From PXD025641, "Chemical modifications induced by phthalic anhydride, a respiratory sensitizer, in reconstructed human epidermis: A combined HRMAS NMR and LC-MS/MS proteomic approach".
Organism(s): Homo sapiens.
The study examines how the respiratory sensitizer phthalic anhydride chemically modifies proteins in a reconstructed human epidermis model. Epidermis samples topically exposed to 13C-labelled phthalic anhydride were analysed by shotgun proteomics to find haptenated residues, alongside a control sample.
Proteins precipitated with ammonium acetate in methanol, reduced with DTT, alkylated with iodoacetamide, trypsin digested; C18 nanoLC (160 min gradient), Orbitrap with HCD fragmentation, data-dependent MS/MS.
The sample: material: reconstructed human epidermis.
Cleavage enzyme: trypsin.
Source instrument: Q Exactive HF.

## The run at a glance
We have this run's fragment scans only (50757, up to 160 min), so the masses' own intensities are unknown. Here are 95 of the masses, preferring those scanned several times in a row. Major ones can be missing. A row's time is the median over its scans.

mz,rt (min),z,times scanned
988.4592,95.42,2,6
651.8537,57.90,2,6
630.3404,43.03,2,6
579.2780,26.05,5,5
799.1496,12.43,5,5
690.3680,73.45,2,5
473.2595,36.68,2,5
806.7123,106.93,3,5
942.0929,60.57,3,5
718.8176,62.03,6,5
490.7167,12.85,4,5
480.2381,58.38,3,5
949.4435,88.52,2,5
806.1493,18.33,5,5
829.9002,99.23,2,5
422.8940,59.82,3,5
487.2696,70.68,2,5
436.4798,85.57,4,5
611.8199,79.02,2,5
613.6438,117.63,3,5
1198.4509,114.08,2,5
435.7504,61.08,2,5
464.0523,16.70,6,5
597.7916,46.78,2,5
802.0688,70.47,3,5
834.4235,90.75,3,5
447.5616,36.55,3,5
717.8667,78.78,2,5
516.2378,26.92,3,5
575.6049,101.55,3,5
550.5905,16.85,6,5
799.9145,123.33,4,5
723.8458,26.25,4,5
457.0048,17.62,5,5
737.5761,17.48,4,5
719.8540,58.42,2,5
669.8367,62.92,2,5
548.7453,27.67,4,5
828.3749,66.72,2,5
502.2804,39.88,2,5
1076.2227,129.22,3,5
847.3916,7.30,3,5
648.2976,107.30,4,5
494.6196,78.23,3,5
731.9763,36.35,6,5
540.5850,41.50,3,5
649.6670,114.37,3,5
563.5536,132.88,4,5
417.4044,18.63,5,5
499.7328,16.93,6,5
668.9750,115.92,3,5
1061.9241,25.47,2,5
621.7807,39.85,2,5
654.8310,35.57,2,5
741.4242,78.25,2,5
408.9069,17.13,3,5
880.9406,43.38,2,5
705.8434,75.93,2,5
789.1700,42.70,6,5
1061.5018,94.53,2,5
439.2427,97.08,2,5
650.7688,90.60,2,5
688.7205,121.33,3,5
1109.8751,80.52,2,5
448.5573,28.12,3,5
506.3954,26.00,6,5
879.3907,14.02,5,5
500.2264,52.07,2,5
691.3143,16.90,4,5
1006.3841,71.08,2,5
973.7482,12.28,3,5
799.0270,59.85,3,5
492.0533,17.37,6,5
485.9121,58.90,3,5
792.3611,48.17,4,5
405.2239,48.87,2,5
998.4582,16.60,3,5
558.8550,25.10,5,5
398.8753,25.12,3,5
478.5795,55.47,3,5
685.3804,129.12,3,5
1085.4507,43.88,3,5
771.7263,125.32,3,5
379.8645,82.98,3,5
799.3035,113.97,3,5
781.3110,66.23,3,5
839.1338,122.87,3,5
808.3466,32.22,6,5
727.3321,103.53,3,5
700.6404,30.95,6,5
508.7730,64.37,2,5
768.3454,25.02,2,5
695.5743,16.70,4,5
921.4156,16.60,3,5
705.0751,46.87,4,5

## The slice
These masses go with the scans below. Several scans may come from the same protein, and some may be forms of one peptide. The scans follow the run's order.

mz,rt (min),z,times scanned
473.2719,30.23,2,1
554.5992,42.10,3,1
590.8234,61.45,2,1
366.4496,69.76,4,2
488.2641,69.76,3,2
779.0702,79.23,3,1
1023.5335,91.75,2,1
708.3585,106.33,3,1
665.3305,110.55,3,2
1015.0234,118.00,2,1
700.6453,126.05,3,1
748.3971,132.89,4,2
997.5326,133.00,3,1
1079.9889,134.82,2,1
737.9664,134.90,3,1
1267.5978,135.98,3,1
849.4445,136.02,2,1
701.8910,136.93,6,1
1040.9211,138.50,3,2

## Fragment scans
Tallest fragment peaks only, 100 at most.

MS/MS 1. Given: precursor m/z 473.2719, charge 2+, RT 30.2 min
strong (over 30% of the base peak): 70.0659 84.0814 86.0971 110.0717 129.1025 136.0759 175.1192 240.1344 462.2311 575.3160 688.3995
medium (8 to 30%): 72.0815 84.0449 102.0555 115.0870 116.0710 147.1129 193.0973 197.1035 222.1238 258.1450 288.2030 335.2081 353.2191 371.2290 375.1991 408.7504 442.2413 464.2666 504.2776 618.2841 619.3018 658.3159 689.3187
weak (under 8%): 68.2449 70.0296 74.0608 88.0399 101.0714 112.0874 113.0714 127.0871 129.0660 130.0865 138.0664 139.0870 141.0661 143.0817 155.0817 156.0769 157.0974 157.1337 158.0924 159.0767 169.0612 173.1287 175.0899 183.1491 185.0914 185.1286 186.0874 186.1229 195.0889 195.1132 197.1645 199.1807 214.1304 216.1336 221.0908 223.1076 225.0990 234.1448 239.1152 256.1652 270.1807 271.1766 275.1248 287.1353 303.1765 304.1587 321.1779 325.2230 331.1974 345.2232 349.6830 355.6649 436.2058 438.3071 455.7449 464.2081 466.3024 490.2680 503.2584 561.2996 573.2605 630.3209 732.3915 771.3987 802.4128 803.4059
Suggested sequence: EKLLSAER, 99%
From: Desmoplakin (DSP, P15924) (or a close relative)
Fragment assignments: 175.1192 y1; 304.1587 y2; 375.1991 y3; 462.2311 y4; 575.3160 y5; 688.3995 y6; 408.7504 y7²⁺; 258.1450 b2; 371.2290 b3; 158.0924 y1-NH3; 287.1353 y2-NH3; 223.1076 y4-NH3²⁺; 240.1344 b2-H2O; 353.2191 b3-H2O; 466.3024 b4-H2O; 234.1448 b4-NH3²⁺; 102.0555 a1; 464.2666 precursor-H2O²⁺; 84.0449 immonium E-H2O; 84.0814 immonium K-NH3; 86.0971 immonium L/I; 112.0874 immonium R-NH3
Likely also present: GRLDSELR, 2+, precursor 473.26. Ions: 214.1304 b2; 288.2030 y2; 442.2413 b4; 504.2776 y4; 619.3018 y5; 658.3159 b6; 732.3915 y6; 771.3987 b7

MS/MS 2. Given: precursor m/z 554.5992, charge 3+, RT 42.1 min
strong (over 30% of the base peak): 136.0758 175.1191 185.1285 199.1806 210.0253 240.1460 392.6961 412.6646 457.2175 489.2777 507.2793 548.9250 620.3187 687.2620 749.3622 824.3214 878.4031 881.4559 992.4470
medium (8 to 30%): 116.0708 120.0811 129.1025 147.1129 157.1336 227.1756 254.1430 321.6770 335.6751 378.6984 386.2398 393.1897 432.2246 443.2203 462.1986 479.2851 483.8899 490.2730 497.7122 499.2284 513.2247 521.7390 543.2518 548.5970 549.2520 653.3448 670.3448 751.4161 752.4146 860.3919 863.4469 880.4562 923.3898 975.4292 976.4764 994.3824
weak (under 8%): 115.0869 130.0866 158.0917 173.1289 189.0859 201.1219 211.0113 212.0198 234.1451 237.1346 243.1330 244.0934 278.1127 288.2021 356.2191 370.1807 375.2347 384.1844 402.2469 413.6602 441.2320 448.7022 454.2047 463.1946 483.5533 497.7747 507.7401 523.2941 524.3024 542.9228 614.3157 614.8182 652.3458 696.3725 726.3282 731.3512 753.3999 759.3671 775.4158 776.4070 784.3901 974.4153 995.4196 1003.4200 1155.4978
Suggested sequence: VRNHYNEEMSNLR, 99%
From: Desmoplakin (DSP, P15924)
Fragment assignments: 175.1191 y1; 288.2021 y2; 402.2469 y3; 489.2777 y4; 620.3187 y5; 749.3622 y6; 878.4031 y7; 992.4470 y8; 507.2793 b4; 254.1430 b4²⁺; 670.3448 b5; 335.6751 b5²⁺; 784.3901 b6; 392.6961 b6²⁺; 457.2175 b7²⁺; 521.7390 b8²⁺; 158.0917 y1-NH3; 731.3512 y6-H2O; 860.3919 y7-H2O; 975.4292 y8-NH3; 120.0811 b2-NH3²⁺; 384.1844 b6-NH3²⁺; 448.7022 b7-NH3²⁺; 513.2247 b8-NH3²⁺; 479.2851 a4; 548.5970 precursor-H2O³⁺; 548.9250 precursor-NH3³⁺; 244.0934 NE internal; 278.1127 YN internal; 136.0758 immonium Y

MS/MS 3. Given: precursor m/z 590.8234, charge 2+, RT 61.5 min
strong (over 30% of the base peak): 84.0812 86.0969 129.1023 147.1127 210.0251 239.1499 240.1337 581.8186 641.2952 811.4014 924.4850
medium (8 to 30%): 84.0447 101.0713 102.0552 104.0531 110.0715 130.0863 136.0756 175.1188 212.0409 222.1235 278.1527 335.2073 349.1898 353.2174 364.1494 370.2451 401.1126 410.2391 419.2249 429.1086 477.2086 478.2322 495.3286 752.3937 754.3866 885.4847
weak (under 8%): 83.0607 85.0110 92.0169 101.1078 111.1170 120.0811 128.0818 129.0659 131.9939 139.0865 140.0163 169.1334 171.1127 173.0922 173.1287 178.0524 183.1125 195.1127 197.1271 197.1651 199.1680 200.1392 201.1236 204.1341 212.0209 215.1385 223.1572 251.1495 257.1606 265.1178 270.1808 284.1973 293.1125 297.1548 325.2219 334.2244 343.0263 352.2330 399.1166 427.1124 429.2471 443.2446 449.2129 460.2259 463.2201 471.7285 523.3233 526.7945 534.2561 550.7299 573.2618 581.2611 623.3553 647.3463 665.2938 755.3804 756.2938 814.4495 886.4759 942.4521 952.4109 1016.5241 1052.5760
Suggested sequence: QKLGIYEAMK, 99%
From: Desmoplakin (DSP, P15924)
Fragment assignments: 147.1127 y1; 278.1527 y2; 349.1898 y3; 478.2322 y4; 641.2952 y5; 754.3866 y6; 811.4014 y7; 924.4850 y8; 1052.5760 y9; 526.7945 y9²⁺; 257.1606 b2; 370.2451 b3; 129.1023 y1-H2O; 130.0863 y1-NH3; 460.2259 y4-H2O; 239.1499 b2-H2O; 240.1337 b2-NH3; 352.2330 b3-H2O; 353.2174 b3-NH3; 410.2391 b4-NH3; 523.3233 b5-NH3; 814.4495 b7-H2O; 885.4847 b8-H2O; 443.2446 b8-H2O²⁺; 1016.5241 b9-H2O; 101.0713 a1; 581.8186 precursor-H2O²⁺; 171.1127 LG internal; 265.1178 YE-CO internal; 284.1973 LGI internal; 293.1125 YE internal; 364.1494 YEA internal; 463.2201 GIYE internal; 84.0447 immonium E-H2O; 84.0812 immonium K-NH3; 86.0969 immonium L/I; 101.1078 immonium K; 102.0552 immonium E; 104.0531 immonium M; 136.0756 immonium Y

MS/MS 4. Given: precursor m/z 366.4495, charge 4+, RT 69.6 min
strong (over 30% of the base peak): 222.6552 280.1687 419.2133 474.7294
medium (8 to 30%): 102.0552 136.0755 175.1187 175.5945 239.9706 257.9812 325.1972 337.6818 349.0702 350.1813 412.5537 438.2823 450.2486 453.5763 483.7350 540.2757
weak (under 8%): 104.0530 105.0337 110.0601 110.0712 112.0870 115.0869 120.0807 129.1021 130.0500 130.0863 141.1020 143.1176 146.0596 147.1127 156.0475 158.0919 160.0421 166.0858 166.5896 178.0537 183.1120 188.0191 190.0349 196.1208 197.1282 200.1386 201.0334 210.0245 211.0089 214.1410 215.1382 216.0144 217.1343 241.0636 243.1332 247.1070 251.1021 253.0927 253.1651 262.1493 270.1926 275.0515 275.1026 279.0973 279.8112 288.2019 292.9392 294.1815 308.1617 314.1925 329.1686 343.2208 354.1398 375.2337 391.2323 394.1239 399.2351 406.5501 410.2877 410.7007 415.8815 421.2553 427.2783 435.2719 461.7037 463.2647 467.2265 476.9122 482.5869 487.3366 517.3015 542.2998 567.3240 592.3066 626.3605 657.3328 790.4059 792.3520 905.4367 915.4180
Suggested sequence: NLRLEYDDLRR, 99%
From: Desmoplakin (DSP, P15924)
Fragment assignments: 175.1187 y1; 222.6552 y3²⁺; 280.1687 y4²⁺; 337.6818 y5²⁺; 419.2133 y6²⁺; 279.8112 y6³⁺; 483.7350 y7²⁺; 540.2757 y8²⁺; 412.5537 y9³⁺; 450.2486 y10³⁺; 626.3605 b5; 158.0919 y1-NH3; 314.1925 y2-NH3; 427.2783 y3-NH3; 214.1410 y3-NH3²⁺; 542.2998 y4-NH3; 657.3328 y5-NH3; 329.1686 y5-NH3²⁺; 410.7007 y6-NH3²⁺; 474.7294 y7-H2O²⁺; 200.1386 a2; 215.1382 LE-CO internal; 243.1332 LE internal; 251.1021 YD-CO internal; 270.1926 LR internal; 279.0973 YD internal; 394.1239 YDD internal; 399.2351 RLE internal; 102.0552 immonium E; 112.0870 immonium R-NH3; 136.0755 immonium Y

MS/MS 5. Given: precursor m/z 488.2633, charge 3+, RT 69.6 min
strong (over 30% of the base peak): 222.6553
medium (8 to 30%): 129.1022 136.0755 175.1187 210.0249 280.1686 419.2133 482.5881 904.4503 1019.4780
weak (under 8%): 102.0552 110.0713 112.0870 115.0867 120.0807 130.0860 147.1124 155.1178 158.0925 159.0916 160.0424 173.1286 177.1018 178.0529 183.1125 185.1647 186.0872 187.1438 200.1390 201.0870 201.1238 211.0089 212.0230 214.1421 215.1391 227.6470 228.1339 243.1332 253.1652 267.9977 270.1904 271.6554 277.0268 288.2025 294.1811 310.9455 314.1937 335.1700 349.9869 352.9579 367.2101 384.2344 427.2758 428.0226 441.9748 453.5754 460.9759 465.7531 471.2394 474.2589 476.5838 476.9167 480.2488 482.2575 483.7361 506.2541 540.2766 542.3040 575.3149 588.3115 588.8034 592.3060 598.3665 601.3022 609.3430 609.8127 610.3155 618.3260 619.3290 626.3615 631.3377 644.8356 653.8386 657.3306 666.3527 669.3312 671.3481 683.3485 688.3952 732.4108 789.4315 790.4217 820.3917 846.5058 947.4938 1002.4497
Same neutral mass as scan 4, at another charge and at about the same time. Recurring here: scan 4's b5, y1, y3²⁺, y4²⁺, y6²⁺, y7²⁺ and y8²⁺.
Suggested sequence: NLRLEYDDLRR, 99%
From: Desmoplakin (DSP, P15924)
Fragment assignments: 175.1187 y1; 222.6553 y3²⁺; 280.1686 y4²⁺; 419.2133 y6²⁺; 483.7361 y7²⁺; 540.2766 y8²⁺; 618.3260 y9²⁺; 228.1339 b2; 384.2344 b3; 626.3615 b5; 789.4315 b6; 904.4503 b7; 1019.4780 b8; 644.8356 b10²⁺; 158.0925 y1-NH3; 314.1937 y2-NH3; 427.2758 y3-NH3; 214.1421 y3-NH3²⁺; 542.3040 y4-NH3; 271.6554 y4-NH3²⁺; 657.3306 y5-NH3; 820.3917 y6-NH3; 609.8127 y9-NH3²⁺; 666.3527 y10-NH3²⁺; 367.2101 b3-NH3; 1002.4497 b8-NH3; 200.1390 a2; 598.3665 a5; 482.2575 precursor-H2O³⁺; 482.5881 precursor-NH3³⁺; 215.1391 LE-CO internal; 243.1332 LE internal; 270.1904 LR internal; 102.0552 immonium E; 112.0870 immonium R-NH3; 136.0755 immonium Y; 610.3155 y9-NH3²⁺ 13C

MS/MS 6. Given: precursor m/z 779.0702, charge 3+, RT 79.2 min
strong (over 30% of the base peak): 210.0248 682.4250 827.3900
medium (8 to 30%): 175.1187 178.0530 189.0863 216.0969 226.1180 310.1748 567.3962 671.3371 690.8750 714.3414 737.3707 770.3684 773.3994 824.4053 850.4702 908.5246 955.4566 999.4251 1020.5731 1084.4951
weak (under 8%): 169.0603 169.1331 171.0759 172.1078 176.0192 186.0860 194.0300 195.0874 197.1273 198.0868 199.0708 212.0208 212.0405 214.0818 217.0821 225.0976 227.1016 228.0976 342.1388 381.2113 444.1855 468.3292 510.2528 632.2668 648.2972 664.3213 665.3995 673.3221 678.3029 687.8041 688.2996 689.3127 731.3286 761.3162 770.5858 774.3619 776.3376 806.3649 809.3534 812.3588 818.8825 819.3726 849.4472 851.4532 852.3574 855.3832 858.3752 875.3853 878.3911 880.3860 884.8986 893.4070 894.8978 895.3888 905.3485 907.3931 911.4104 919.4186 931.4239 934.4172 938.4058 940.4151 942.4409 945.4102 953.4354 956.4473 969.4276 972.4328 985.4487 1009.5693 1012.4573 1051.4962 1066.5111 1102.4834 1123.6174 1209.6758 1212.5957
Suggested sequence: RVVIVDPETNKEMSVQEAYK, 99%
From: Desmoplakin (DSP, P15924)
Fragment assignments: 310.1748 y2; 381.2113 y3; 510.2528 y4; 737.3707 y6; 824.4053 y7; 955.4566 y8; 1084.4951 y9; 1212.5957 y10; 714.3414 y12²⁺; 827.3900 y14²⁺; 884.8986 y15²⁺; 468.3292 b4; 567.3962 b5; 682.4250 b6; 908.5246 b8; 1009.5693 b9; 1123.6174 b10; 690.8750 b12²⁺; 849.4472 b15²⁺; 818.8825 y14-NH3²⁺; 665.3995 b6-NH3; 773.3994 precursor-NH3³⁺

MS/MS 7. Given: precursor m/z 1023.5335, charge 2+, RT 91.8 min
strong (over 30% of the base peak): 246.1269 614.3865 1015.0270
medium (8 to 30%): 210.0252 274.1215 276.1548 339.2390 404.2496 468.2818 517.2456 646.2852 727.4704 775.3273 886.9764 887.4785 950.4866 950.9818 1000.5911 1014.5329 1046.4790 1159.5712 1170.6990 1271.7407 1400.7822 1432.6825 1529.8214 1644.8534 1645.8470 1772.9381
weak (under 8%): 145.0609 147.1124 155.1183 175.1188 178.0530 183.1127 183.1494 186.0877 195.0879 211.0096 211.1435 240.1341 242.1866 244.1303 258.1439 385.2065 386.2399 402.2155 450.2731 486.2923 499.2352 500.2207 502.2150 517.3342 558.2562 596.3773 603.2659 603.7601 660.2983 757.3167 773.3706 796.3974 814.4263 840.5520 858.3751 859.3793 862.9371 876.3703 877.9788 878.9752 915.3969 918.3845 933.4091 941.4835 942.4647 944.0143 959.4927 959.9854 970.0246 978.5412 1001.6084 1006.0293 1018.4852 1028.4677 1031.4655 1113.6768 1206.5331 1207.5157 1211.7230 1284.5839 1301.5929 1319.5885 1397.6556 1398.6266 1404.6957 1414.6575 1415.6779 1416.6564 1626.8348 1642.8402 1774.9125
Suggested sequence: C[+57.0215]IKDEETGLC[+57.0215]LLPLKEK, 99%
From: Desmoplakin (DSP, P15924)
Fragment assignments: 147.1124 y1; 276.1548 y2; 404.2496 y3; 517.3342 y4; 614.3865 y5; 727.4704 y6; 840.5520 y7; 1000.5911 y8; 1113.6768 y9; 1170.6990 y10; 1271.7407 y11; 1400.7822 y12; 1529.8214 y13; 1644.8534 y14; 1772.9381 y15; 886.9764 y15²⁺; 274.1215 b2; 402.2155 b3; 517.2456 b4; 646.2852 b5; 775.3273 b6; 876.3703 b7; 933.4091 b8; 1046.4790 b9; 603.7601 b10²⁺; 1319.5885 b11; 660.2983 b11²⁺; 1432.6825 b12; 950.4866 b16²⁺; 258.1439 y2-H2O; 386.2399 y3-H2O; 596.3773 y5-H2O; 1626.8348 y14-H2O; 814.4263 y14-NH3²⁺; 877.9788 y15-H2O²⁺; 499.2352 b4-H2O; 500.2207 b4-NH3; 757.3167 b6-H2O; 858.3751 b7-H2O; 915.3969 b8-H2O; 1028.4677 b9-H2O; 1301.5929 b11-H2O; 1414.6575 b12-H2O; 941.4835 b16-H2O²⁺; 246.1269 a2; 1018.4852 a9; 1014.5329 precursor-H2O²⁺; 1015.0270 precursor-NH3²⁺; 183.1494 LP-CO internal; 211.1435 LP internal; 242.1866 IK internal; 244.1303 KD internal; 339.2390 PLK internal; 468.2818 PLKE internal; 502.2150 KDEE internal; 859.3793 b7-H2O 13C; 887.4785 y15²⁺ 13C; 950.9818 b16²⁺ 13C; 1645.8470 y14 13C

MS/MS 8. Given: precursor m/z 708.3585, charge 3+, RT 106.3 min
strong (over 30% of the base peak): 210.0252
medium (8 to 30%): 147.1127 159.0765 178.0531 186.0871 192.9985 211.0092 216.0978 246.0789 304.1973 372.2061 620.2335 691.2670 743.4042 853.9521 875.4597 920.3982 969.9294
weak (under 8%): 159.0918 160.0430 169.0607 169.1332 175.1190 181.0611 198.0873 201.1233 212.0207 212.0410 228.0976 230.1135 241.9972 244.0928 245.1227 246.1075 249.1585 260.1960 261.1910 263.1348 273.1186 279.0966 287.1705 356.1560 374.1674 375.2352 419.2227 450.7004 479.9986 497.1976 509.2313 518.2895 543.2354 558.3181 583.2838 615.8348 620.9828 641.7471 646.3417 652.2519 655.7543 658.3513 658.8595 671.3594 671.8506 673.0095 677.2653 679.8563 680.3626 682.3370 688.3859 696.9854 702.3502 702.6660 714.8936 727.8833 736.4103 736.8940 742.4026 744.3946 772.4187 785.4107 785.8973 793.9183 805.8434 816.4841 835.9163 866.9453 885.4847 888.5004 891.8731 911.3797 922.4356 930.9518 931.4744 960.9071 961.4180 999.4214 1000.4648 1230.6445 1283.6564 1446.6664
Suggested sequence: TGSQYDIQDAIDKGLVDR[+0.9840]K, 90%
From: Desmoplakin (DSP, P15924)
Fragment assignments: 147.1127 y1; 304.1973 y2; 419.2227 y3; 518.2895 y4; 688.3859 y6; 816.4841 y7; 558.3181 y10²⁺; 1230.6445 y11; 615.8348 y11²⁺; 679.8563 y12²⁺; 736.4103 y13²⁺; 793.9183 y14²⁺; 875.4597 y15²⁺; 159.0765 b2; 246.1075 b3; 374.1674 b4; 652.2519 b6; 287.1705 y2-NH3; 671.3594 y6-NH3; 727.8833 y13-NH3²⁺; 785.4107 y14-NH3²⁺; 866.9453 y15-NH3²⁺; 930.9518 y16-NH3²⁺; 228.0976 b3-H2O; 356.1560 b4-H2O; 702.3502 precursor-H2O³⁺; 702.6660 precursor-NH3³⁺; 273.1186 GSQ internal; 680.3626 y12²⁺ 13C

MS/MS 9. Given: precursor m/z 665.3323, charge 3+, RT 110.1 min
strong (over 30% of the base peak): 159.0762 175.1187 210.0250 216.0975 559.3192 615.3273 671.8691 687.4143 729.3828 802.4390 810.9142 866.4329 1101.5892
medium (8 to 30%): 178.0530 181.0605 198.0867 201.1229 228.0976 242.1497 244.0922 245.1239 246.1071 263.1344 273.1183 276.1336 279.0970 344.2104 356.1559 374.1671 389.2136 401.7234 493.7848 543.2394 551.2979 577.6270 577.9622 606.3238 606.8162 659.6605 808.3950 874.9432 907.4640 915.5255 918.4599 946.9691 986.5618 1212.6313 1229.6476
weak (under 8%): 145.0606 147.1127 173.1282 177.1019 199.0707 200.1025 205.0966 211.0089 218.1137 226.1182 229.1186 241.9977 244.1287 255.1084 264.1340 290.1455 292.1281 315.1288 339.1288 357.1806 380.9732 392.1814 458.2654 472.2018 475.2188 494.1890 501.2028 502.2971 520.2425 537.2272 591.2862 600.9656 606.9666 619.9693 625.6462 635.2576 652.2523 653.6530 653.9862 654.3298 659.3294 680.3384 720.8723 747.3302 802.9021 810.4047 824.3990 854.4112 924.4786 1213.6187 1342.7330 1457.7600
Against scan 8, this peptide measures about 129.08 Da lighter. Shared peaks include that scan's b2, b3, b4 and b6. Moved by the same mass: that scan's y2 to 175.1187 (y1 here), y3 to 290.1455 (y2 here), y4 to 389.2136 (y3 here), y6 to 559.3192 (y5 here), y7 to 687.4143 (y6 here).
Suggested sequence: TGSQYDIQDAIDKGLVDR, 99%
From: Desmoplakin (DSP, P15924)
Fragment assignments: 175.1187 y1; 290.1455 y2; 389.2136 y3; 502.2971 y4; 559.3192 y5; 687.4143 y6; 344.2104 y6²⁺; 802.4390 y7; 401.7234 y7²⁺; 915.5255 y8; 458.2654 y8²⁺; 986.5618 y9; 493.7848 y9²⁺; 1101.5892 y10; 551.2979 y10²⁺; 1229.6476 y11; 615.3273 y11²⁺; 1342.7330 y12; 671.8691 y12²⁺; 1457.7600 y13; 729.3828 y13²⁺; 810.9142 y14²⁺; 874.9432 y15²⁺; 918.4599 y16²⁺; 946.9691 y17²⁺; 159.0762 b2; 246.1071 b3; 374.1671 b4; 537.2272 b5; 652.2523 b6; 273.1183 y2-NH3; 1212.6313 y11-NH3; 606.3238 y11-H2O²⁺; 606.8162 y11-NH3²⁺; 720.8723 y13-NH3²⁺; 866.4329 y15-NH3²⁺; 228.0976 b3-H2O; 356.1559 b4-H2O; 747.3302 b7-H2O; 218.1137 a3; 659.3294 precursor-H2O³⁺; 659.6605 precursor-NH3³⁺; 145.0606 GS internal; 198.0867 SQ-H2O internal; 201.1229 DI-CO internal; 216.0975 SQ internal; 229.1186 DI internal; 242.1497 IQ internal; 244.0922 QD internal; 244.1287 DK internal; 264.1340 QY-CO internal; 279.0970 YD internal; 292.1281 QY internal; 315.1288 QDA internal; 392.1814 YDI internal; 472.2018 DIQD internal; 494.1890 SQYD internal; 520.2425 QYDI internal
Likely also present: GFAFVQYVNER, 2+, precursor 665.33. Ions: 205.0966 b2; 276.1336 b3; 680.3384 y5; 808.3950 y6; 907.4640 y7

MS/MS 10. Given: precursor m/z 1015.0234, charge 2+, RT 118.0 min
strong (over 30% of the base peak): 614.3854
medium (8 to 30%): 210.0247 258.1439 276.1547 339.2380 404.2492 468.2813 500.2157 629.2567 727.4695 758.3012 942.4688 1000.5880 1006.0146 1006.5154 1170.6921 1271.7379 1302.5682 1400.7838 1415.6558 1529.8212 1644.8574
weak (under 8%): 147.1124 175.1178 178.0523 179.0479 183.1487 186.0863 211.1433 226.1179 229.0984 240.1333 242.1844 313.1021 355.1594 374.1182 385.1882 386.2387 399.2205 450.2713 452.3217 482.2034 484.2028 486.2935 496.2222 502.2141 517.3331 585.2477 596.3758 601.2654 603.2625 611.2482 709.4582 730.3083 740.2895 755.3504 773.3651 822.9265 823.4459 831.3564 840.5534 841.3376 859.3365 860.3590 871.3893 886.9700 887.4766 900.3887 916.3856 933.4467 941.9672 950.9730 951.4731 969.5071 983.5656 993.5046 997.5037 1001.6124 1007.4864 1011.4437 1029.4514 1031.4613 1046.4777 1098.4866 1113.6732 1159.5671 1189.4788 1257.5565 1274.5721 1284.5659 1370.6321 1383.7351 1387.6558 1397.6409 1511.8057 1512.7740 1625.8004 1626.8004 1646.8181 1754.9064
Against scan 7, this peptide measures about 17.02 Da lighter. Recurring here: that scan's y8, y9, y10, y11, y12, y13, y14 and y15²⁺. Shifted by that mass: scan 7's b3 to 385.1882, b4 to 500.2157, b5 to 629.2567, b6 to 758.3012, b9 to 1029.4514.
Suggested sequence: C[+39.9949]IKDEETGLC[+57.0215]LLPLKEK, 75%
From: Desmoplakin (DSP, P15924), if the peptide is right
Fragment assignments: 147.1124 y1; 276.1547 y2; 404.2492 y3; 517.3331 y4; 614.3854 y5; 727.4695 y6; 840.5534 y7; 1000.5880 y8; 1113.6732 y9; 1170.6921 y10; 1271.7379 y11; 1400.7838 y12; 1529.8212 y13; 1644.8574 y14; 822.9265 y14²⁺; 886.9700 y15²⁺; 385.1882 b3; 500.2157 b4; 629.2567 b5; 758.3012 b6; 1029.4514 b9; 1189.4788 b10; 1302.5682 b11; 1415.6558 b12; 1625.8004 b14; 941.9672 b16²⁺; 258.1439 y2-H2O; 386.2387 y3-H2O; 596.3758 y5-H2O; 709.4582 y6-H2O; 983.5656 y8-NH3; 1511.8057 y13-H2O; 482.2034 b4-H2O; 611.2482 b5-H2O; 740.2895 b6-H2O; 841.3376 b7-H2O; 1011.4437 b9-H2O; 1284.5659 b11-H2O; 1397.6409 b12-H2O; 933.4467 b16-NH3²⁺; 229.0984 a2; 601.2654 a5; 730.3083 a6; 1274.5721 a11; 1387.6558 a12; 1006.0146 precursor-H2O²⁺; 1006.5154 precursor-NH3²⁺; 183.1487 LP-CO internal; 211.1433 LP internal; 242.1844 IK internal; 339.2380 PLK internal; 374.1182 DEE internal; 452.3217 LPLK internal; 468.2813 PLKE internal; 502.2141 KDEE internal; 887.4766 y15²⁺ 13C; 942.4688 b16²⁺ 13C; 1626.8004 b14 13C

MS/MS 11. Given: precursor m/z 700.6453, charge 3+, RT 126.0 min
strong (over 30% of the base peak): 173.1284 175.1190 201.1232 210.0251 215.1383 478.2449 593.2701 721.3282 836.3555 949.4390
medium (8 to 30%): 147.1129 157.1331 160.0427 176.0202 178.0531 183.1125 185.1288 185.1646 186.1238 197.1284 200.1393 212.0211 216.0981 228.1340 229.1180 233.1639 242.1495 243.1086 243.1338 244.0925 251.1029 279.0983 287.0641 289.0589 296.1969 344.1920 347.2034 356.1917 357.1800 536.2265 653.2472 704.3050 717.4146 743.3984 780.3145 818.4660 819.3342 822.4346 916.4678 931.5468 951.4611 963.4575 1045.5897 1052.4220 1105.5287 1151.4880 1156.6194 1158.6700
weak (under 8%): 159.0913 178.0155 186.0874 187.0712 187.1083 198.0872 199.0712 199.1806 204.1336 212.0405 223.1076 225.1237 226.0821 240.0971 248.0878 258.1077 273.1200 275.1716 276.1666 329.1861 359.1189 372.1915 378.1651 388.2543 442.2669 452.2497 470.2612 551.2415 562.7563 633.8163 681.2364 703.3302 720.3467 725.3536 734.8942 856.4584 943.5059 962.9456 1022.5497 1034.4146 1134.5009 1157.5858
Suggested sequence: LSLQDAVSQGVIDQDMATR + an iron(III) ion in place of three protons (+52.911 Da) (site open), 90%
From: Desmoplakin (DSP, P15924)
Fragment assignments: 175.1190 y1; 276.1666 y2; 347.2034 y3; 478.2449 y4; 593.2701 y5; 721.3282 y6; 836.3555 y7; 949.4390 y8; 1105.5287 y10; 201.1232 b2; 442.2669 b4; 681.2364 b6; 780.3145 b7; 1052.4220 b10; 1151.4880 b11; 704.3050 y6-NH3; 819.3342 y7-NH3; 183.1125 b2-H2O; 296.1969 b3-H2O; 1034.4146 b10-H2O; 173.1284 a2; 653.2472 a6; 273.1200 SQG internal; 359.1189 DQD internal

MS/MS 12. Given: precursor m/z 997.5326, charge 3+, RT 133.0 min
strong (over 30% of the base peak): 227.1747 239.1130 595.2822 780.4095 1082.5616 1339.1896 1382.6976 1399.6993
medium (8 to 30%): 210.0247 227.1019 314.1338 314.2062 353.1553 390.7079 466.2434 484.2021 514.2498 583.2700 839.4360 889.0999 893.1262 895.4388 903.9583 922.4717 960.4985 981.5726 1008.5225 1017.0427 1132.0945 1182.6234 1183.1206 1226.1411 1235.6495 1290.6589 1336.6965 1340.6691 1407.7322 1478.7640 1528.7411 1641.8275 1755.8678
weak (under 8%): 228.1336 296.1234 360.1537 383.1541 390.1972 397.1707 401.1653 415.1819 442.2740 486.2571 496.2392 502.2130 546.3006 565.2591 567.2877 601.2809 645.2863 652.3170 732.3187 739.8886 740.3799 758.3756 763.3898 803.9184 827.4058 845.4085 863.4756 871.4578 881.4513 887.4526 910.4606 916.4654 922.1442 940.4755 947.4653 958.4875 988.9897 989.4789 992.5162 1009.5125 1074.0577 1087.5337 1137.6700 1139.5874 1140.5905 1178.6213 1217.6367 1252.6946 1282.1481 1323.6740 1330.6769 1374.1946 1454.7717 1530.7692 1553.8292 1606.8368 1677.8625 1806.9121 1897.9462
Suggested sequence: LISPESTVMLLEAQAATGGIIDPHRNEK, 90%
From: Desmoplakin (DSP, P15924)
Fragment assignments: 390.1972 y3; 546.3006 y4; 780.4095 y6; 390.7079 y6²⁺; 895.4388 y7; 1008.5225 y8; 1178.6213 y10; 1235.6495 y11; 1336.6965 y12; 1407.7322 y13; 1478.7640 y14; 739.8886 y14²⁺; 1606.8368 y15; 803.9184 y15²⁺; 1677.8625 y16; 839.4360 y16²⁺; 1806.9121 y17; 903.9583 y17²⁺; 960.4985 y18²⁺; 1017.0427 y19²⁺; 1082.5616 y20²⁺; 1132.0945 y21²⁺; 1182.6234 y22²⁺; 1226.1411 y23²⁺; 1290.6589 y24²⁺; 1339.1896 y25²⁺; 893.1262 y25³⁺; 1382.6976 y26²⁺; 227.1747 b2; 314.2062 b3; 958.4875 b9; 763.3898 y6-NH3; 1217.6367 y11-H2O; 1074.0577 y20-NH3²⁺; 1282.1481 y24-NH3²⁺; 1330.6769 y25-NH3²⁺; 1374.1946 y26-NH3²⁺; 940.4755 b9-H2O; 227.1019 PE internal; 228.1336 GGI internal; 296.1234 SPE-H2O internal; 314.1338 SPE internal; 401.1653 SPES internal; 415.1819 PEST internal; 514.2498 PESTV internal; 645.2863 PESTVM internal; 1183.1206 y22²⁺ 13C
Likely also present: THNLEPYFESFINNLR, 2+, precursor 997.49. Ions: 239.1130 b2; 353.1553 b3; 466.2434 b4; 595.2822 b5; 863.4756 y7; 992.5162 y8; 1139.5874 y9; 1399.6993 y11; 1528.7411 y12; 1641.8275 y13; 1755.8678 y14

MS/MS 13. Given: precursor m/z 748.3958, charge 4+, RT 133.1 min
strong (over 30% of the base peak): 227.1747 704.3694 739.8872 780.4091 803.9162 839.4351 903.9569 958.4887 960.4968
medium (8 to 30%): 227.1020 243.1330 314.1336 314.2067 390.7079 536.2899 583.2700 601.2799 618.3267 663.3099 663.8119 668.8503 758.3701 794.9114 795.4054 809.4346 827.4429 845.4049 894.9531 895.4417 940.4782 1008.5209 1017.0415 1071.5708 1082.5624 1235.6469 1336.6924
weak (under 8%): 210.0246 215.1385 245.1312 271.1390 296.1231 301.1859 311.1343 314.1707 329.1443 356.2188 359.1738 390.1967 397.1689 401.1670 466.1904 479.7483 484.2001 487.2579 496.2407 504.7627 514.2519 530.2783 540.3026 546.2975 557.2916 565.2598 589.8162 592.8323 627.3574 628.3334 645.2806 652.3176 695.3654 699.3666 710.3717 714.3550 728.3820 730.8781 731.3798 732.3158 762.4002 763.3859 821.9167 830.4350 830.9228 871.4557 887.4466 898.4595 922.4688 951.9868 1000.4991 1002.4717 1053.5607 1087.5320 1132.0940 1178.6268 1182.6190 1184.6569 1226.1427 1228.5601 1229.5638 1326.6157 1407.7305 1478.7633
Same neutral mass as scan 12, in a different charge state and at about the same time. Shared peaks include scan 12's y16²⁺, y17²⁺, y18²⁺, y19²⁺, y20²⁺, y21²⁺, y22²⁺ and y23²⁺.
Suggested sequence: LISPESTVMLLEAQAATGGIIDPHRNEK, 99%
From: Desmoplakin (DSP, P15924)
Fragment assignments: 390.1967 y3; 546.2975 y4; 780.4091 y6; 390.7079 y6²⁺; 895.4417 y7; 1008.5209 y8; 504.7627 y8²⁺; 1178.6268 y10; 589.8162 y10²⁺; 1235.6469 y11; 618.3267 y11²⁺; 1336.6924 y12; 668.8503 y12²⁺; 1407.7305 y13; 704.3694 y13²⁺; 1478.7633 y14; 739.8872 y14²⁺; 803.9162 y15²⁺; 839.4351 y16²⁺; 903.9569 y17²⁺; 960.4968 y18²⁺; 1017.0415 y19²⁺; 1082.5624 y20²⁺; 1132.0940 y21²⁺; 1182.6190 y22²⁺; 1226.1427 y23²⁺; 227.1747 b2; 314.2067 b3; 540.3026 b5; 728.3820 b7; 827.4429 b8; 958.4887 b9; 1071.5708 b10; 1184.6569 b11; 762.4002 y6-H2O; 763.3859 y6-NH3; 695.3654 y13-H2O²⁺; 730.8781 y14-H2O²⁺; 731.3798 y14-NH3²⁺; 794.9114 y15-H2O²⁺; 795.4054 y15-NH3²⁺; 830.4350 y16-H2O²⁺; 830.9228 y16-NH3²⁺; 894.9531 y17-H2O²⁺; 951.9868 y18-NH3²⁺; 710.3717 b7-H2O; 809.4346 b8-H2O; 940.4782 b9-H2O; 1053.5607 b10-H2O; 215.1385 LE-CO internal; 227.1020 PE internal; 243.1330 LE internal; 245.1312 ML internal; 271.1390 AQA internal; 296.1231 SPE-H2O internal; 311.1343 EAQ-H2O internal; 314.1336 SPE internal; 314.1707 LEA internal; 329.1443 EAQ internal; 356.2188 LLE internal; 401.1670 SPES internal; 487.2579 MLLE internal; 514.2519 PESTV internal

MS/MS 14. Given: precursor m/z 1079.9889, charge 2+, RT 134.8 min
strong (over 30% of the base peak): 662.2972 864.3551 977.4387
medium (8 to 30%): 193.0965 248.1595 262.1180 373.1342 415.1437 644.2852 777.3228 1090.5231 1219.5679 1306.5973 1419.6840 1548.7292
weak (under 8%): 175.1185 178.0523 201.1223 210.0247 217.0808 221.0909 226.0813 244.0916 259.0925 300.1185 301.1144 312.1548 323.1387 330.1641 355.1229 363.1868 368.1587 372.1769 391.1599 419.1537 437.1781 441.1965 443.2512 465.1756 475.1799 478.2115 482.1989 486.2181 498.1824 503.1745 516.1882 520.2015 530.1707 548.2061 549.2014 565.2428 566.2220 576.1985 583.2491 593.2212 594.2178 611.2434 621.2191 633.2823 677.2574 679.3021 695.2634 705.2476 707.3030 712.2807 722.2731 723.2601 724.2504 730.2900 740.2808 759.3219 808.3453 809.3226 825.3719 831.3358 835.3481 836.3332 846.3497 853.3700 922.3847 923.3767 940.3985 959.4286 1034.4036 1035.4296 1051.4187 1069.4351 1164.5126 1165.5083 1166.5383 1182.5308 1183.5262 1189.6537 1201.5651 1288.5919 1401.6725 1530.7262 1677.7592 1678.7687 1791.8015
Suggested sequence: GYFNEELSEILSDPSDDTK, 99%
From: Desmoplakin (DSP, P15924)
Fragment assignments: 248.1595 y2; 363.1868 y3; 478.2115 y4; 565.2428 y5; 662.2972 y6; 777.3228 y7; 864.3551 y8; 977.4387 y9; 1090.5231 y10; 1219.5679 y11; 1306.5973 y12; 1419.6840 y13; 1548.7292 y14; 1677.7592 y15; 1791.8015 y16; 221.0909 b2; 368.1587 b3; 482.1989 b4; 611.2434 b5; 740.2808 b6; 853.3700 b7; 940.3985 b8; 1069.4351 b9; 1182.5308 b10; 644.2852 y6-H2O; 759.3219 y7-H2O; 846.3497 y8-H2O; 959.4286 y9-H2O; 1201.5651 y11-H2O; 1288.5919 y12-H2O; 1401.6725 y13-H2O; 1530.7262 y14-H2O; 465.1756 b4-NH3; 594.2178 b5-NH3; 722.2731 b6-H2O; 723.2601 b6-NH3; 835.3481 b7-H2O; 836.3332 b7-NH3; 922.3847 b8-H2O; 923.3767 b8-NH3; 1051.4187 b9-H2O; 1164.5126 b10-H2O; 1165.5083 b10-NH3; 193.0965 a2; 583.2491 a5; 825.3719 a7; 201.1223 LS internal; 217.0808 SE internal; 226.0813 NE-H2O internal; 244.0916 NE internal; 259.0925 EE internal; 262.1180 FN internal; 300.1185 SDP internal; 312.1548 ELS-H2O internal; 330.1641 ELS internal; 355.1229 NEE-H2O internal; 372.1769 EEL internal; 373.1342 NEE internal; 391.1599 FNE internal; 415.1437 DPSD internal; 443.2512 LSEI internal; 486.2181 NEEL internal; 516.1882 PSDDT internal; 520.2015 FNEE internal; 1183.5262 b10 13C; 1678.7687 y15 13C

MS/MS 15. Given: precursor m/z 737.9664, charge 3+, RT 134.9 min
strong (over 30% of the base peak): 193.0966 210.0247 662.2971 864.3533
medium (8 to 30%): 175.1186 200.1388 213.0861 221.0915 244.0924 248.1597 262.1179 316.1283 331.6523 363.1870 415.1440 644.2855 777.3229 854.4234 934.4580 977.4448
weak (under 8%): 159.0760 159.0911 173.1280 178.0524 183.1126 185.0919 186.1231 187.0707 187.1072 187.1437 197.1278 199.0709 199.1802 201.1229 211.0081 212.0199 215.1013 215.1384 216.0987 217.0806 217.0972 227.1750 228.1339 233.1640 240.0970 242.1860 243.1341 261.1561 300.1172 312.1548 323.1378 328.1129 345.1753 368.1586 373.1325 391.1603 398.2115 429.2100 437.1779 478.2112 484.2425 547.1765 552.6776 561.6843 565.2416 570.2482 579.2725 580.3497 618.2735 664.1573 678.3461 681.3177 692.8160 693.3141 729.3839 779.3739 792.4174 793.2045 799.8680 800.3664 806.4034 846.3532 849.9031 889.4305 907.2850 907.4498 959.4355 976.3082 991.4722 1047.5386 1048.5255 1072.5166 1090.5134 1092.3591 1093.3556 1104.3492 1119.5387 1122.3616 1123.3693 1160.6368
Compared with scan 14, this peptide measures about 52.91 Da heavier. The peaks in common include scan 14's y3, y4, y5, y6, y7, y8, y9 and y10. Moved by the same mass: scan 14's b5 to 664.1573, b6 to 793.2045, b9 to 1122.3616.
Suggested sequence: GYFNEELSEILSDPSDDTK, carrying an iron(III) ion in place of three protons (+52.911 Da) at an undetermined site, 90%
From: Desmoplakin (DSP, P15924)
Fragment assignments: 248.1597 y2; 363.1870 y3; 478.2112 y4; 565.2416 y5; 662.2971 y6; 331.6523 y6²⁺; 777.3229 y7; 864.3533 y8; 977.4448 y9; 1090.5134 y10; 221.0915 b2; 368.1586 b3; 664.1573 b5; 793.2045 b6; 1122.3616 b9; 345.1753 y3-H2O; 644.2855 y6-H2O; 323.1378 y6-NH3²⁺; 846.3532 y8-H2O; 959.4355 y9-H2O; 1072.5166 y10-H2O; 1104.3492 b9-H2O; 193.0966 a2; 173.1280 LS-CO internal; 183.1126 LS-H2O internal; 185.0919 PS internal; 199.0709 SE-H2O internal; 199.1802 IL-CO internal; 201.1229 LS internal; 213.0861 DP internal; 215.1384 EL-CO internal; 217.0806 SE internal; 227.1750 IL internal; 243.1341 EL internal; 262.1179 FN internal; 300.1172 SDP internal; 415.1440 DPSD internal; 1123.3693 b9 13C

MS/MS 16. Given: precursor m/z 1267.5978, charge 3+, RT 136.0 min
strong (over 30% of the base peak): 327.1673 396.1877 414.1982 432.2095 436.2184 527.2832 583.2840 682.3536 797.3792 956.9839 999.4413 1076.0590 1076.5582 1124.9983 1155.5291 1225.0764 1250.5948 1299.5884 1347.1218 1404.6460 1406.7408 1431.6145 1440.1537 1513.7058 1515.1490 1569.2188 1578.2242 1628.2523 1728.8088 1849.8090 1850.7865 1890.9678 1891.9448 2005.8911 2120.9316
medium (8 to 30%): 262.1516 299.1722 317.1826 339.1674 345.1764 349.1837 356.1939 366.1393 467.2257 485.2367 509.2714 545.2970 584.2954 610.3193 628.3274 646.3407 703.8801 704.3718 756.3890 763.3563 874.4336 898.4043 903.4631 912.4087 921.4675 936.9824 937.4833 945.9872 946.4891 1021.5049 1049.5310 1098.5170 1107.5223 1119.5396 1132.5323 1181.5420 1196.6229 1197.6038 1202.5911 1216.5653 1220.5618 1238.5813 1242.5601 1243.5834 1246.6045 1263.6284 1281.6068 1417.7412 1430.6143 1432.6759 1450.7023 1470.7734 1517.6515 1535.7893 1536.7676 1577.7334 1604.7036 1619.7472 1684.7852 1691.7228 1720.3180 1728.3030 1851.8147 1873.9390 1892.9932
Suggested sequence: SGSLSLTQFADMISLKN[+0.9840]GVGTSSSMGSGVSDDVFSSSR selected as M+1, 90%
From: Desmoplakin (DSP, P15924)
Fragment assignments: 262.1516 y2; 349.1837 y3; 436.2184 y4; 583.2840 y5; 682.3536 y6; 797.3792 y7; 912.4087 y8; 999.4413 y9; 1098.5170 y10; 1155.5291 y11; 1242.5601 y12; 1299.5884 y13; 1430.6143 y14; 1517.6515 y15; 1604.7036 y16; 1691.7228 y17; 1849.8090 y19; 2005.8911 y21; 2120.9316 y22; 1124.9983 y23²⁺; 1181.5420 y24²⁺; 1225.0764 y25²⁺; 1281.6068 y26²⁺; 1347.1218 y27²⁺; 1404.6460 y28²⁺; 1440.1537 y29²⁺; 1513.7058 y30²⁺; 1577.7334 y31²⁺; 1628.2523 y32²⁺; 1684.7852 y33²⁺; 1728.3030 y34²⁺; 345.1764 b4; 432.2095 b5; 545.2970 b6; 646.3407 b7; 921.4675 b9; 1107.5223 b11; 1238.5813 b12; 1216.5653 y25-NH3²⁺; 1431.6145 y29-NH3²⁺; 1569.2188 y31-NH3²⁺; 1619.7472 y32-NH3²⁺; 327.1673 b4-H2O; 414.1982 b5-H2O; 527.2832 b6-H2O; 628.3274 b7-H2O; 756.3890 b8-H2O; 903.4631 b9-H2O; 1220.5618 b12-H2O; 317.1826 a4; 1578.2242 y31²⁺ 13C; 1728.8088 y34²⁺ 13C

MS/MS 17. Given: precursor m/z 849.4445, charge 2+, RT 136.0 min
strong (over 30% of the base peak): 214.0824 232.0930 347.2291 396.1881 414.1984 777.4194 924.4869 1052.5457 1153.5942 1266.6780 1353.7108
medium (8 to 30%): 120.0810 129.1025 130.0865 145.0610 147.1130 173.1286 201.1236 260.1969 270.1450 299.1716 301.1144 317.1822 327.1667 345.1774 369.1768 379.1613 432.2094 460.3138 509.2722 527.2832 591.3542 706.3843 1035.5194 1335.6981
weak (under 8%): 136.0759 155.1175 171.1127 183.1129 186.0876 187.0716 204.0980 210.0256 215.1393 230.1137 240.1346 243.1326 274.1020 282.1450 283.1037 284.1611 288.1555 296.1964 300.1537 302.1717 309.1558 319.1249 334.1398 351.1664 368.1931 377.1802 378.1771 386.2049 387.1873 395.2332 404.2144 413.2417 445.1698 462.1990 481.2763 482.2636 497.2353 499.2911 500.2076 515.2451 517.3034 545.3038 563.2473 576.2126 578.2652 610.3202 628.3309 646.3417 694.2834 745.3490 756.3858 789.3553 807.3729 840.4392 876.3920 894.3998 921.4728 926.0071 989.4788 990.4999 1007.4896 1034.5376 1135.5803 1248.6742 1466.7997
Suggested sequence: SGSLSLTQFADMISLK, 99%
From: Desmoplakin (DSP, P15924)
Fragment assignments: 147.1130 y1; 260.1969 y2; 347.2291 y3; 460.3138 y4; 591.3542 y5; 706.3843 y6; 777.4194 y7; 924.4869 y8; 1052.5457 y9; 1153.5942 y10; 1266.6780 y11; 1353.7108 y12; 1466.7997 y13; 145.0610 b2; 232.0930 b3; 345.1774 b4; 432.2094 b5; 646.3417 b7; 921.4728 b9; 129.1025 y1-H2O; 130.0865 y1-NH3; 1034.5376 y9-H2O; 1035.5194 y9-NH3; 1135.5803 y10-H2O; 1248.6742 y11-H2O; 1335.6981 y12-H2O; 214.0824 b3-H2O; 327.1667 b4-H2O; 414.1984 b5-H2O; 527.2832 b6-H2O; 628.3309 b7-H2O; 756.3858 b8-H2O; 204.0980 a3; 317.1822 a4; 404.2144 a5; 840.4392 precursor-H2O²⁺; 173.1286 SL-CO internal; 183.1129 SL-H2O internal; 187.0716 AD internal; 201.1236 SL internal; 215.1393 LT internal; 230.1137 TQ internal; 270.1450 SLS-H2O internal; 284.1611 SLT-H2O internal; 288.1555 SLS internal; 302.1717 SLT internal; 334.1398 FAD internal; 377.1802 TQF internal; 462.1990 QFAD internal; 120.0810 immonium F

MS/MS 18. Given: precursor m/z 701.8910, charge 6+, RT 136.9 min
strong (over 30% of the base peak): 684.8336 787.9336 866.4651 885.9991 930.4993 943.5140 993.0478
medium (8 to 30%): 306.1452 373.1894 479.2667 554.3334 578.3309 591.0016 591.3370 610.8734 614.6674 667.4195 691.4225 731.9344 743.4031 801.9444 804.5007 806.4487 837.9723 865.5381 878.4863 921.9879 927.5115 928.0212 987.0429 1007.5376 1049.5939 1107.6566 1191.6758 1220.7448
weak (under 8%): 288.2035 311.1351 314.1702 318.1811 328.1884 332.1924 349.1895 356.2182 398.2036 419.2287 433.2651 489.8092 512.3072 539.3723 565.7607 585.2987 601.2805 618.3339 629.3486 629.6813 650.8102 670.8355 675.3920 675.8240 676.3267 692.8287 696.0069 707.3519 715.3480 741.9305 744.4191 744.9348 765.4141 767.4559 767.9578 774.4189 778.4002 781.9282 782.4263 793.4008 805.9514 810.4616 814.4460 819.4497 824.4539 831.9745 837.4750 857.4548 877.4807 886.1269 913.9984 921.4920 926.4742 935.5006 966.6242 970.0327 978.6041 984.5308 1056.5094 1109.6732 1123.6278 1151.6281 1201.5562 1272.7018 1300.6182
Suggested sequence: IGLVRPGTALELLEAQAATGFIVDPVSNLRLPVEEAYKR, 90%
From: Desmoplakin (DSP, P15924)
Fragment assignments: 398.2036 y6²⁺; 744.4191 y12²⁺; 787.9336 y13²⁺; 837.4750 y14²⁺; 885.9991 y15²⁺; 591.0016 y15³⁺; 943.5140 y16²⁺; 629.3486 y16³⁺; 993.0478 y17²⁺; 1049.5939 y18²⁺; 1151.6281 y20²⁺; 539.3723 b5; 865.5381 b9; 433.2651 b9²⁺; 978.6041 b10; 489.8092 b10²⁺; 1107.6566 b11; 554.3334 b11²⁺; 1220.7448 b12; 610.8734 b12²⁺; 667.4195 b13²⁺; 731.9344 b14²⁺; 767.4559 b15²⁺; 877.4807 y15-NH3²⁺; 984.5308 y17-NH3²⁺; 306.1452 TGF internal; 314.1702 ALE internal; 318.1811 GFI internal; 328.1884 IVD internal; 356.2182 LEL internal; 419.2287 TGFI internal; 591.3370 y15³⁺ 13C; 629.6813 y16³⁺ 13C; 767.9578 b15²⁺ 13C; 837.9723 y14²⁺ 13C
Likely also present: MLQEDELRDAVLLVFANK, 3+, precursor 702.04. Ions: 332.1924 y3; 373.1894 b3; 578.3309 y5; 804.5007 y7; 1201.5562 b10; 1300.6182 b11

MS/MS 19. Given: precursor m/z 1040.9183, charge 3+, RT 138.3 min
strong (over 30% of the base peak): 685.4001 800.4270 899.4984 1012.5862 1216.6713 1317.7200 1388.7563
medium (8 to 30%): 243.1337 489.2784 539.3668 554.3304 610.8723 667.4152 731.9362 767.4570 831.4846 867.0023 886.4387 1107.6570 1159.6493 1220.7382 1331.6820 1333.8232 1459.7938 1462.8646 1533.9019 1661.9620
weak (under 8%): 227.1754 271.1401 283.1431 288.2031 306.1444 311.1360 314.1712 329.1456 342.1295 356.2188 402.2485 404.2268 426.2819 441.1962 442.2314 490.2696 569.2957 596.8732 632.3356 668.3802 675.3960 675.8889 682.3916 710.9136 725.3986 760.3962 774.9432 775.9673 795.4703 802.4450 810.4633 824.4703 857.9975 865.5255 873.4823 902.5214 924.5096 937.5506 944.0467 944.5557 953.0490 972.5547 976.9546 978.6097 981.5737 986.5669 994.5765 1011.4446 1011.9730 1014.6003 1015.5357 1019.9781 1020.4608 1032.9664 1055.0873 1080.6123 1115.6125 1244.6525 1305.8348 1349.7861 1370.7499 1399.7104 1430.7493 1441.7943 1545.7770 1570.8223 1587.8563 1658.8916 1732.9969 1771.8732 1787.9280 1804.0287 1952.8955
Relative to scan 18, the neutral mass is about 1085.57 Da lighter. Shared peaks include that scan's b10, b11, b11²⁺, b12, b12²⁺, b13²⁺, b14²⁺ and b15²⁺.
Suggested sequence: IGLVRPGTALELLEAQAATGFIVDPVSNLR, 99%
From: Desmoplakin (DSP, P15924)
Fragment assignments: 288.2031 y2; 402.2485 y3; 489.2784 y4; 685.4001 y6; 800.4270 y7; 899.4984 y8; 1012.5862 y9; 1159.6493 y10; 1216.6713 y11; 1317.7200 y12; 1388.7563 y13; 1459.7938 y14; 1587.8563 y15; 1658.8916 y16; 1787.9280 y17; 539.3668 b5; 865.5255 b9; 978.6097 b10; 1107.6570 b11; 554.3304 b11²⁺; 1220.7382 b12; 610.8723 b12²⁺; 1333.8232 b13; 667.4152 b13²⁺; 1462.8646 b14; 731.9362 b14²⁺; 1533.9019 b15; 767.4570 b15²⁺; 1661.9620 b16; 831.4846 b16²⁺; 1732.9969 b17; 867.0023 b17²⁺; 1804.0287 b18; 902.5214 b18²⁺; 953.0490 b19²⁺; 1055.0873 b21²⁺; 668.3802 y6-NH3; 994.5765 y9-H2O; 1370.7499 y13-H2O; 1441.7943 y14-H2O; 1570.8223 y15-NH3; 857.9975 b17-H2O²⁺; 944.0467 b19-H2O²⁺; 972.5547 b20-H2O²⁺; 1305.8348 a13; 227.1754 LL internal; 243.1337 LE internal; 271.1401 AQA internal; 306.1444 TGF internal; 311.1360 EAQ-H2O internal; 314.1712 ALE internal; 329.1456 EAQ internal; 356.2188 LEL internal; 426.2819 GLVR internal; 442.2314 LEAQ internal; 569.2957 PGTALE internal; 944.5557 b19-H2O²⁺ 13C

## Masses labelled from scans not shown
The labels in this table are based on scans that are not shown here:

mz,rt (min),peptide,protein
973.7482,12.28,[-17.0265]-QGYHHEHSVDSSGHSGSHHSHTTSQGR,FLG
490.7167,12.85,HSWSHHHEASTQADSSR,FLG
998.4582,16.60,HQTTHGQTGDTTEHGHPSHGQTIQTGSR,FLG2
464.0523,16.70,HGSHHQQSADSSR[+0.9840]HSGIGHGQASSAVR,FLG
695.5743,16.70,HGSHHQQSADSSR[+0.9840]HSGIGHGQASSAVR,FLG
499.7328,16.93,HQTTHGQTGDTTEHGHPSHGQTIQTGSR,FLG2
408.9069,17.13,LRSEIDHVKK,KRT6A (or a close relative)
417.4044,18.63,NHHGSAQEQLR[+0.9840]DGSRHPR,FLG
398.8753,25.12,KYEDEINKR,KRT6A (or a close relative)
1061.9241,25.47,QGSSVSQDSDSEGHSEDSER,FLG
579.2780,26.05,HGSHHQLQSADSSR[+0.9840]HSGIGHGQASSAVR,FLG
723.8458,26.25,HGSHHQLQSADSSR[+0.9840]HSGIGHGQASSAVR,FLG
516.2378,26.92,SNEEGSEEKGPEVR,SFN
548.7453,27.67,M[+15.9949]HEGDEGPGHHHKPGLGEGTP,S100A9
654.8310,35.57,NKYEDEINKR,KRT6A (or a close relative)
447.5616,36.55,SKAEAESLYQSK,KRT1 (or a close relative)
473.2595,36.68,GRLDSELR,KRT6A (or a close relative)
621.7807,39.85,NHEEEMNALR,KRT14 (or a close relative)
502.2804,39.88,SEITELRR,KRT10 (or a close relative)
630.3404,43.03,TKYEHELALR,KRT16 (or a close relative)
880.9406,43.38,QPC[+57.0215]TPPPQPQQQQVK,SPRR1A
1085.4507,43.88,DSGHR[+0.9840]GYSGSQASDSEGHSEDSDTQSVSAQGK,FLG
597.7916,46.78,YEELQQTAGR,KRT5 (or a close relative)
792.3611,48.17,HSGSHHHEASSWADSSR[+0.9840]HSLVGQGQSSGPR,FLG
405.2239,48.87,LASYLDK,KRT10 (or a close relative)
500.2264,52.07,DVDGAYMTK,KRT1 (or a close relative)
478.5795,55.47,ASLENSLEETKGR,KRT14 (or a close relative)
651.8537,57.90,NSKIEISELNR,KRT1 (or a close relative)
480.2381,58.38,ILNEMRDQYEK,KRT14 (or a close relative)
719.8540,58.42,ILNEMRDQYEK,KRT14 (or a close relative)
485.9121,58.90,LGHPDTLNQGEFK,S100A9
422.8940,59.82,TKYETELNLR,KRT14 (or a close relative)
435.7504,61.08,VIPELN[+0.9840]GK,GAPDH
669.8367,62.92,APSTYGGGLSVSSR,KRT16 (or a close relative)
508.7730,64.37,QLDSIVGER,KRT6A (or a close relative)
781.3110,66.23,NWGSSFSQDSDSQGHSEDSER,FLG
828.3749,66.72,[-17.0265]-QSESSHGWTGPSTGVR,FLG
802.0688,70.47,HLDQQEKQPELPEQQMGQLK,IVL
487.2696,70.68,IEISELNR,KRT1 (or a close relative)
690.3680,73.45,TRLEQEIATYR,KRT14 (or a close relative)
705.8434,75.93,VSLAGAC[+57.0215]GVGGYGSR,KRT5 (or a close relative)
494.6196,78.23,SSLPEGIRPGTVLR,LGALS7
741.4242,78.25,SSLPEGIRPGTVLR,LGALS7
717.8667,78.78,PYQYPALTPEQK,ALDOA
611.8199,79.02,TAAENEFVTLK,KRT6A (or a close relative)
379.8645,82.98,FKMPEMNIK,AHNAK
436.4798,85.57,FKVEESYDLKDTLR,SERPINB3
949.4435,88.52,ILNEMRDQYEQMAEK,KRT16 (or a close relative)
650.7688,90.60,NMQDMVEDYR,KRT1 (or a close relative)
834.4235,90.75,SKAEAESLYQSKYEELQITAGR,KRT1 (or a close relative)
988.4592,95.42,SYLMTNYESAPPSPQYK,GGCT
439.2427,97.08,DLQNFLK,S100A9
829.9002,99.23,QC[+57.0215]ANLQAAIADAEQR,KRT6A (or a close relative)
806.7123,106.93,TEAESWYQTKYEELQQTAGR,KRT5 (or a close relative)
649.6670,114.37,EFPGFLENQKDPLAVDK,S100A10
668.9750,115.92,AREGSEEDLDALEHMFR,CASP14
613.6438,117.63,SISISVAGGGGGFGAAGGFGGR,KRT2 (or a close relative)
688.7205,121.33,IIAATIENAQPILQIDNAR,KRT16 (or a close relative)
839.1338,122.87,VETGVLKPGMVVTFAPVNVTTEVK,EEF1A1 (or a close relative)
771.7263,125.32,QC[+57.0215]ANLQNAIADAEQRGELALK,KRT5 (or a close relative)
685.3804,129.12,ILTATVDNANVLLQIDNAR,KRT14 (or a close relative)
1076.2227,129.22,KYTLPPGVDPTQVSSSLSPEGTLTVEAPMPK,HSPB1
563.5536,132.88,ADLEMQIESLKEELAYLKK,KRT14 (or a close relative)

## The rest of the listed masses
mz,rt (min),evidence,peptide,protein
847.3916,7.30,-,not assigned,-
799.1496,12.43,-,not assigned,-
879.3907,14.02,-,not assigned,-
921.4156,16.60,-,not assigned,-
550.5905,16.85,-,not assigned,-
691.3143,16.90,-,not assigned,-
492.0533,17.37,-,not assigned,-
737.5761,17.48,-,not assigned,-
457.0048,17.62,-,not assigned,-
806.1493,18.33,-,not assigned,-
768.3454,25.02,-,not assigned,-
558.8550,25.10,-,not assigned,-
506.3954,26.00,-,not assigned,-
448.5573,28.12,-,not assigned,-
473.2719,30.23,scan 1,EKLLSAER,DSP (or a close relative)
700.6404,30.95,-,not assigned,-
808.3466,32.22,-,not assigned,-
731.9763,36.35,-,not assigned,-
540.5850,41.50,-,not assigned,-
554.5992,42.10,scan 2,VRNHYNEEMSNLR,DSP
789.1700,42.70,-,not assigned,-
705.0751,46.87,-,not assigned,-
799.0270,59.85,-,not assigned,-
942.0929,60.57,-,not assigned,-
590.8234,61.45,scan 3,QKLGIYEAMK,DSP
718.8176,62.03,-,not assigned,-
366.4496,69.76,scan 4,NLRLEYDDLRR,DSP
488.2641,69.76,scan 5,NLRLEYDDLRR,DSP
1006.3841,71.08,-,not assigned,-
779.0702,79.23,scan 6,RVVIVDPETNKEMSVQEAYK,DSP
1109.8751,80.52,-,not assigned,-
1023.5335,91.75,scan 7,C[+57.0215]IKDEETGLC[+57.0215]LLPLKEK,DSP
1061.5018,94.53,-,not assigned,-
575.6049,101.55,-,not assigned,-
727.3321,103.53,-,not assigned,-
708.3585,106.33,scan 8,TGSQYDIQDAIDKGLVDR[+0.9840]K,DSP
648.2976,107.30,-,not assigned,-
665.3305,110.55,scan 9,TGSQYDIQDAIDKGLVDR,DSP
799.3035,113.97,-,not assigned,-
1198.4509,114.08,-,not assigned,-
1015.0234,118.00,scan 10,C[+39.9949]IKDEETGLC[+57.0215]LLPLKEK (uncertain),"DSP, if the peptide is right"
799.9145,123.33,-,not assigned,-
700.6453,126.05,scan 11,"LSLQDAVSQGVIDQDMATR and an iron(III) ion in place of three protons (+52.911 Da), position not fixed by the fragments",DSP
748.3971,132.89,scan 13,LISPESTVMLLEAQAATGGIIDPHRNEK,DSP
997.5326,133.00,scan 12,LISPESTVMLLEAQAATGGIIDPHRNEK,DSP
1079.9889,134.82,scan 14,GYFNEELSEILSDPSDDTK,DSP
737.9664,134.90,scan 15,"GYFNEELSEILSDPSDDTK plus an iron(III) ion in place of three protons (+52.911 Da), site not determined",DSP
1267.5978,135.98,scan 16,SGSLSLTQFADMISLKN[+0.9840]GVGTSSSMGSGVSDDVFSSSR selected as M+1,DSP
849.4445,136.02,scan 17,SGSLSLTQFADMISLK,DSP
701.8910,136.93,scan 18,IGLVRPGTALELLEAQAATGFIVDPVSNLRLPVEEAYKR,DSP
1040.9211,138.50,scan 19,IGLVRPGTALELLEAQAATGFIVDPVSNLR,DSP

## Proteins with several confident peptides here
- Scans 1, 2, 3, 4, 5, 6, 7, 8, 9, 11, 12, 13, 14, 15, 16, 17, 18 and 19: 15 peptides of Desmoplakin (DSP, P15924). These scans cover residues 1195-1207, 1726-1736, 2039-2066, 2270-2318, 2327-2334, 2395-2413, 2433-2449, 2465-2484, 2524-2542, 2549-2586 and 2669-2687 of its 2871 residues. 1 of the peptides could also come from a close relative. Scan 10 may belong here too.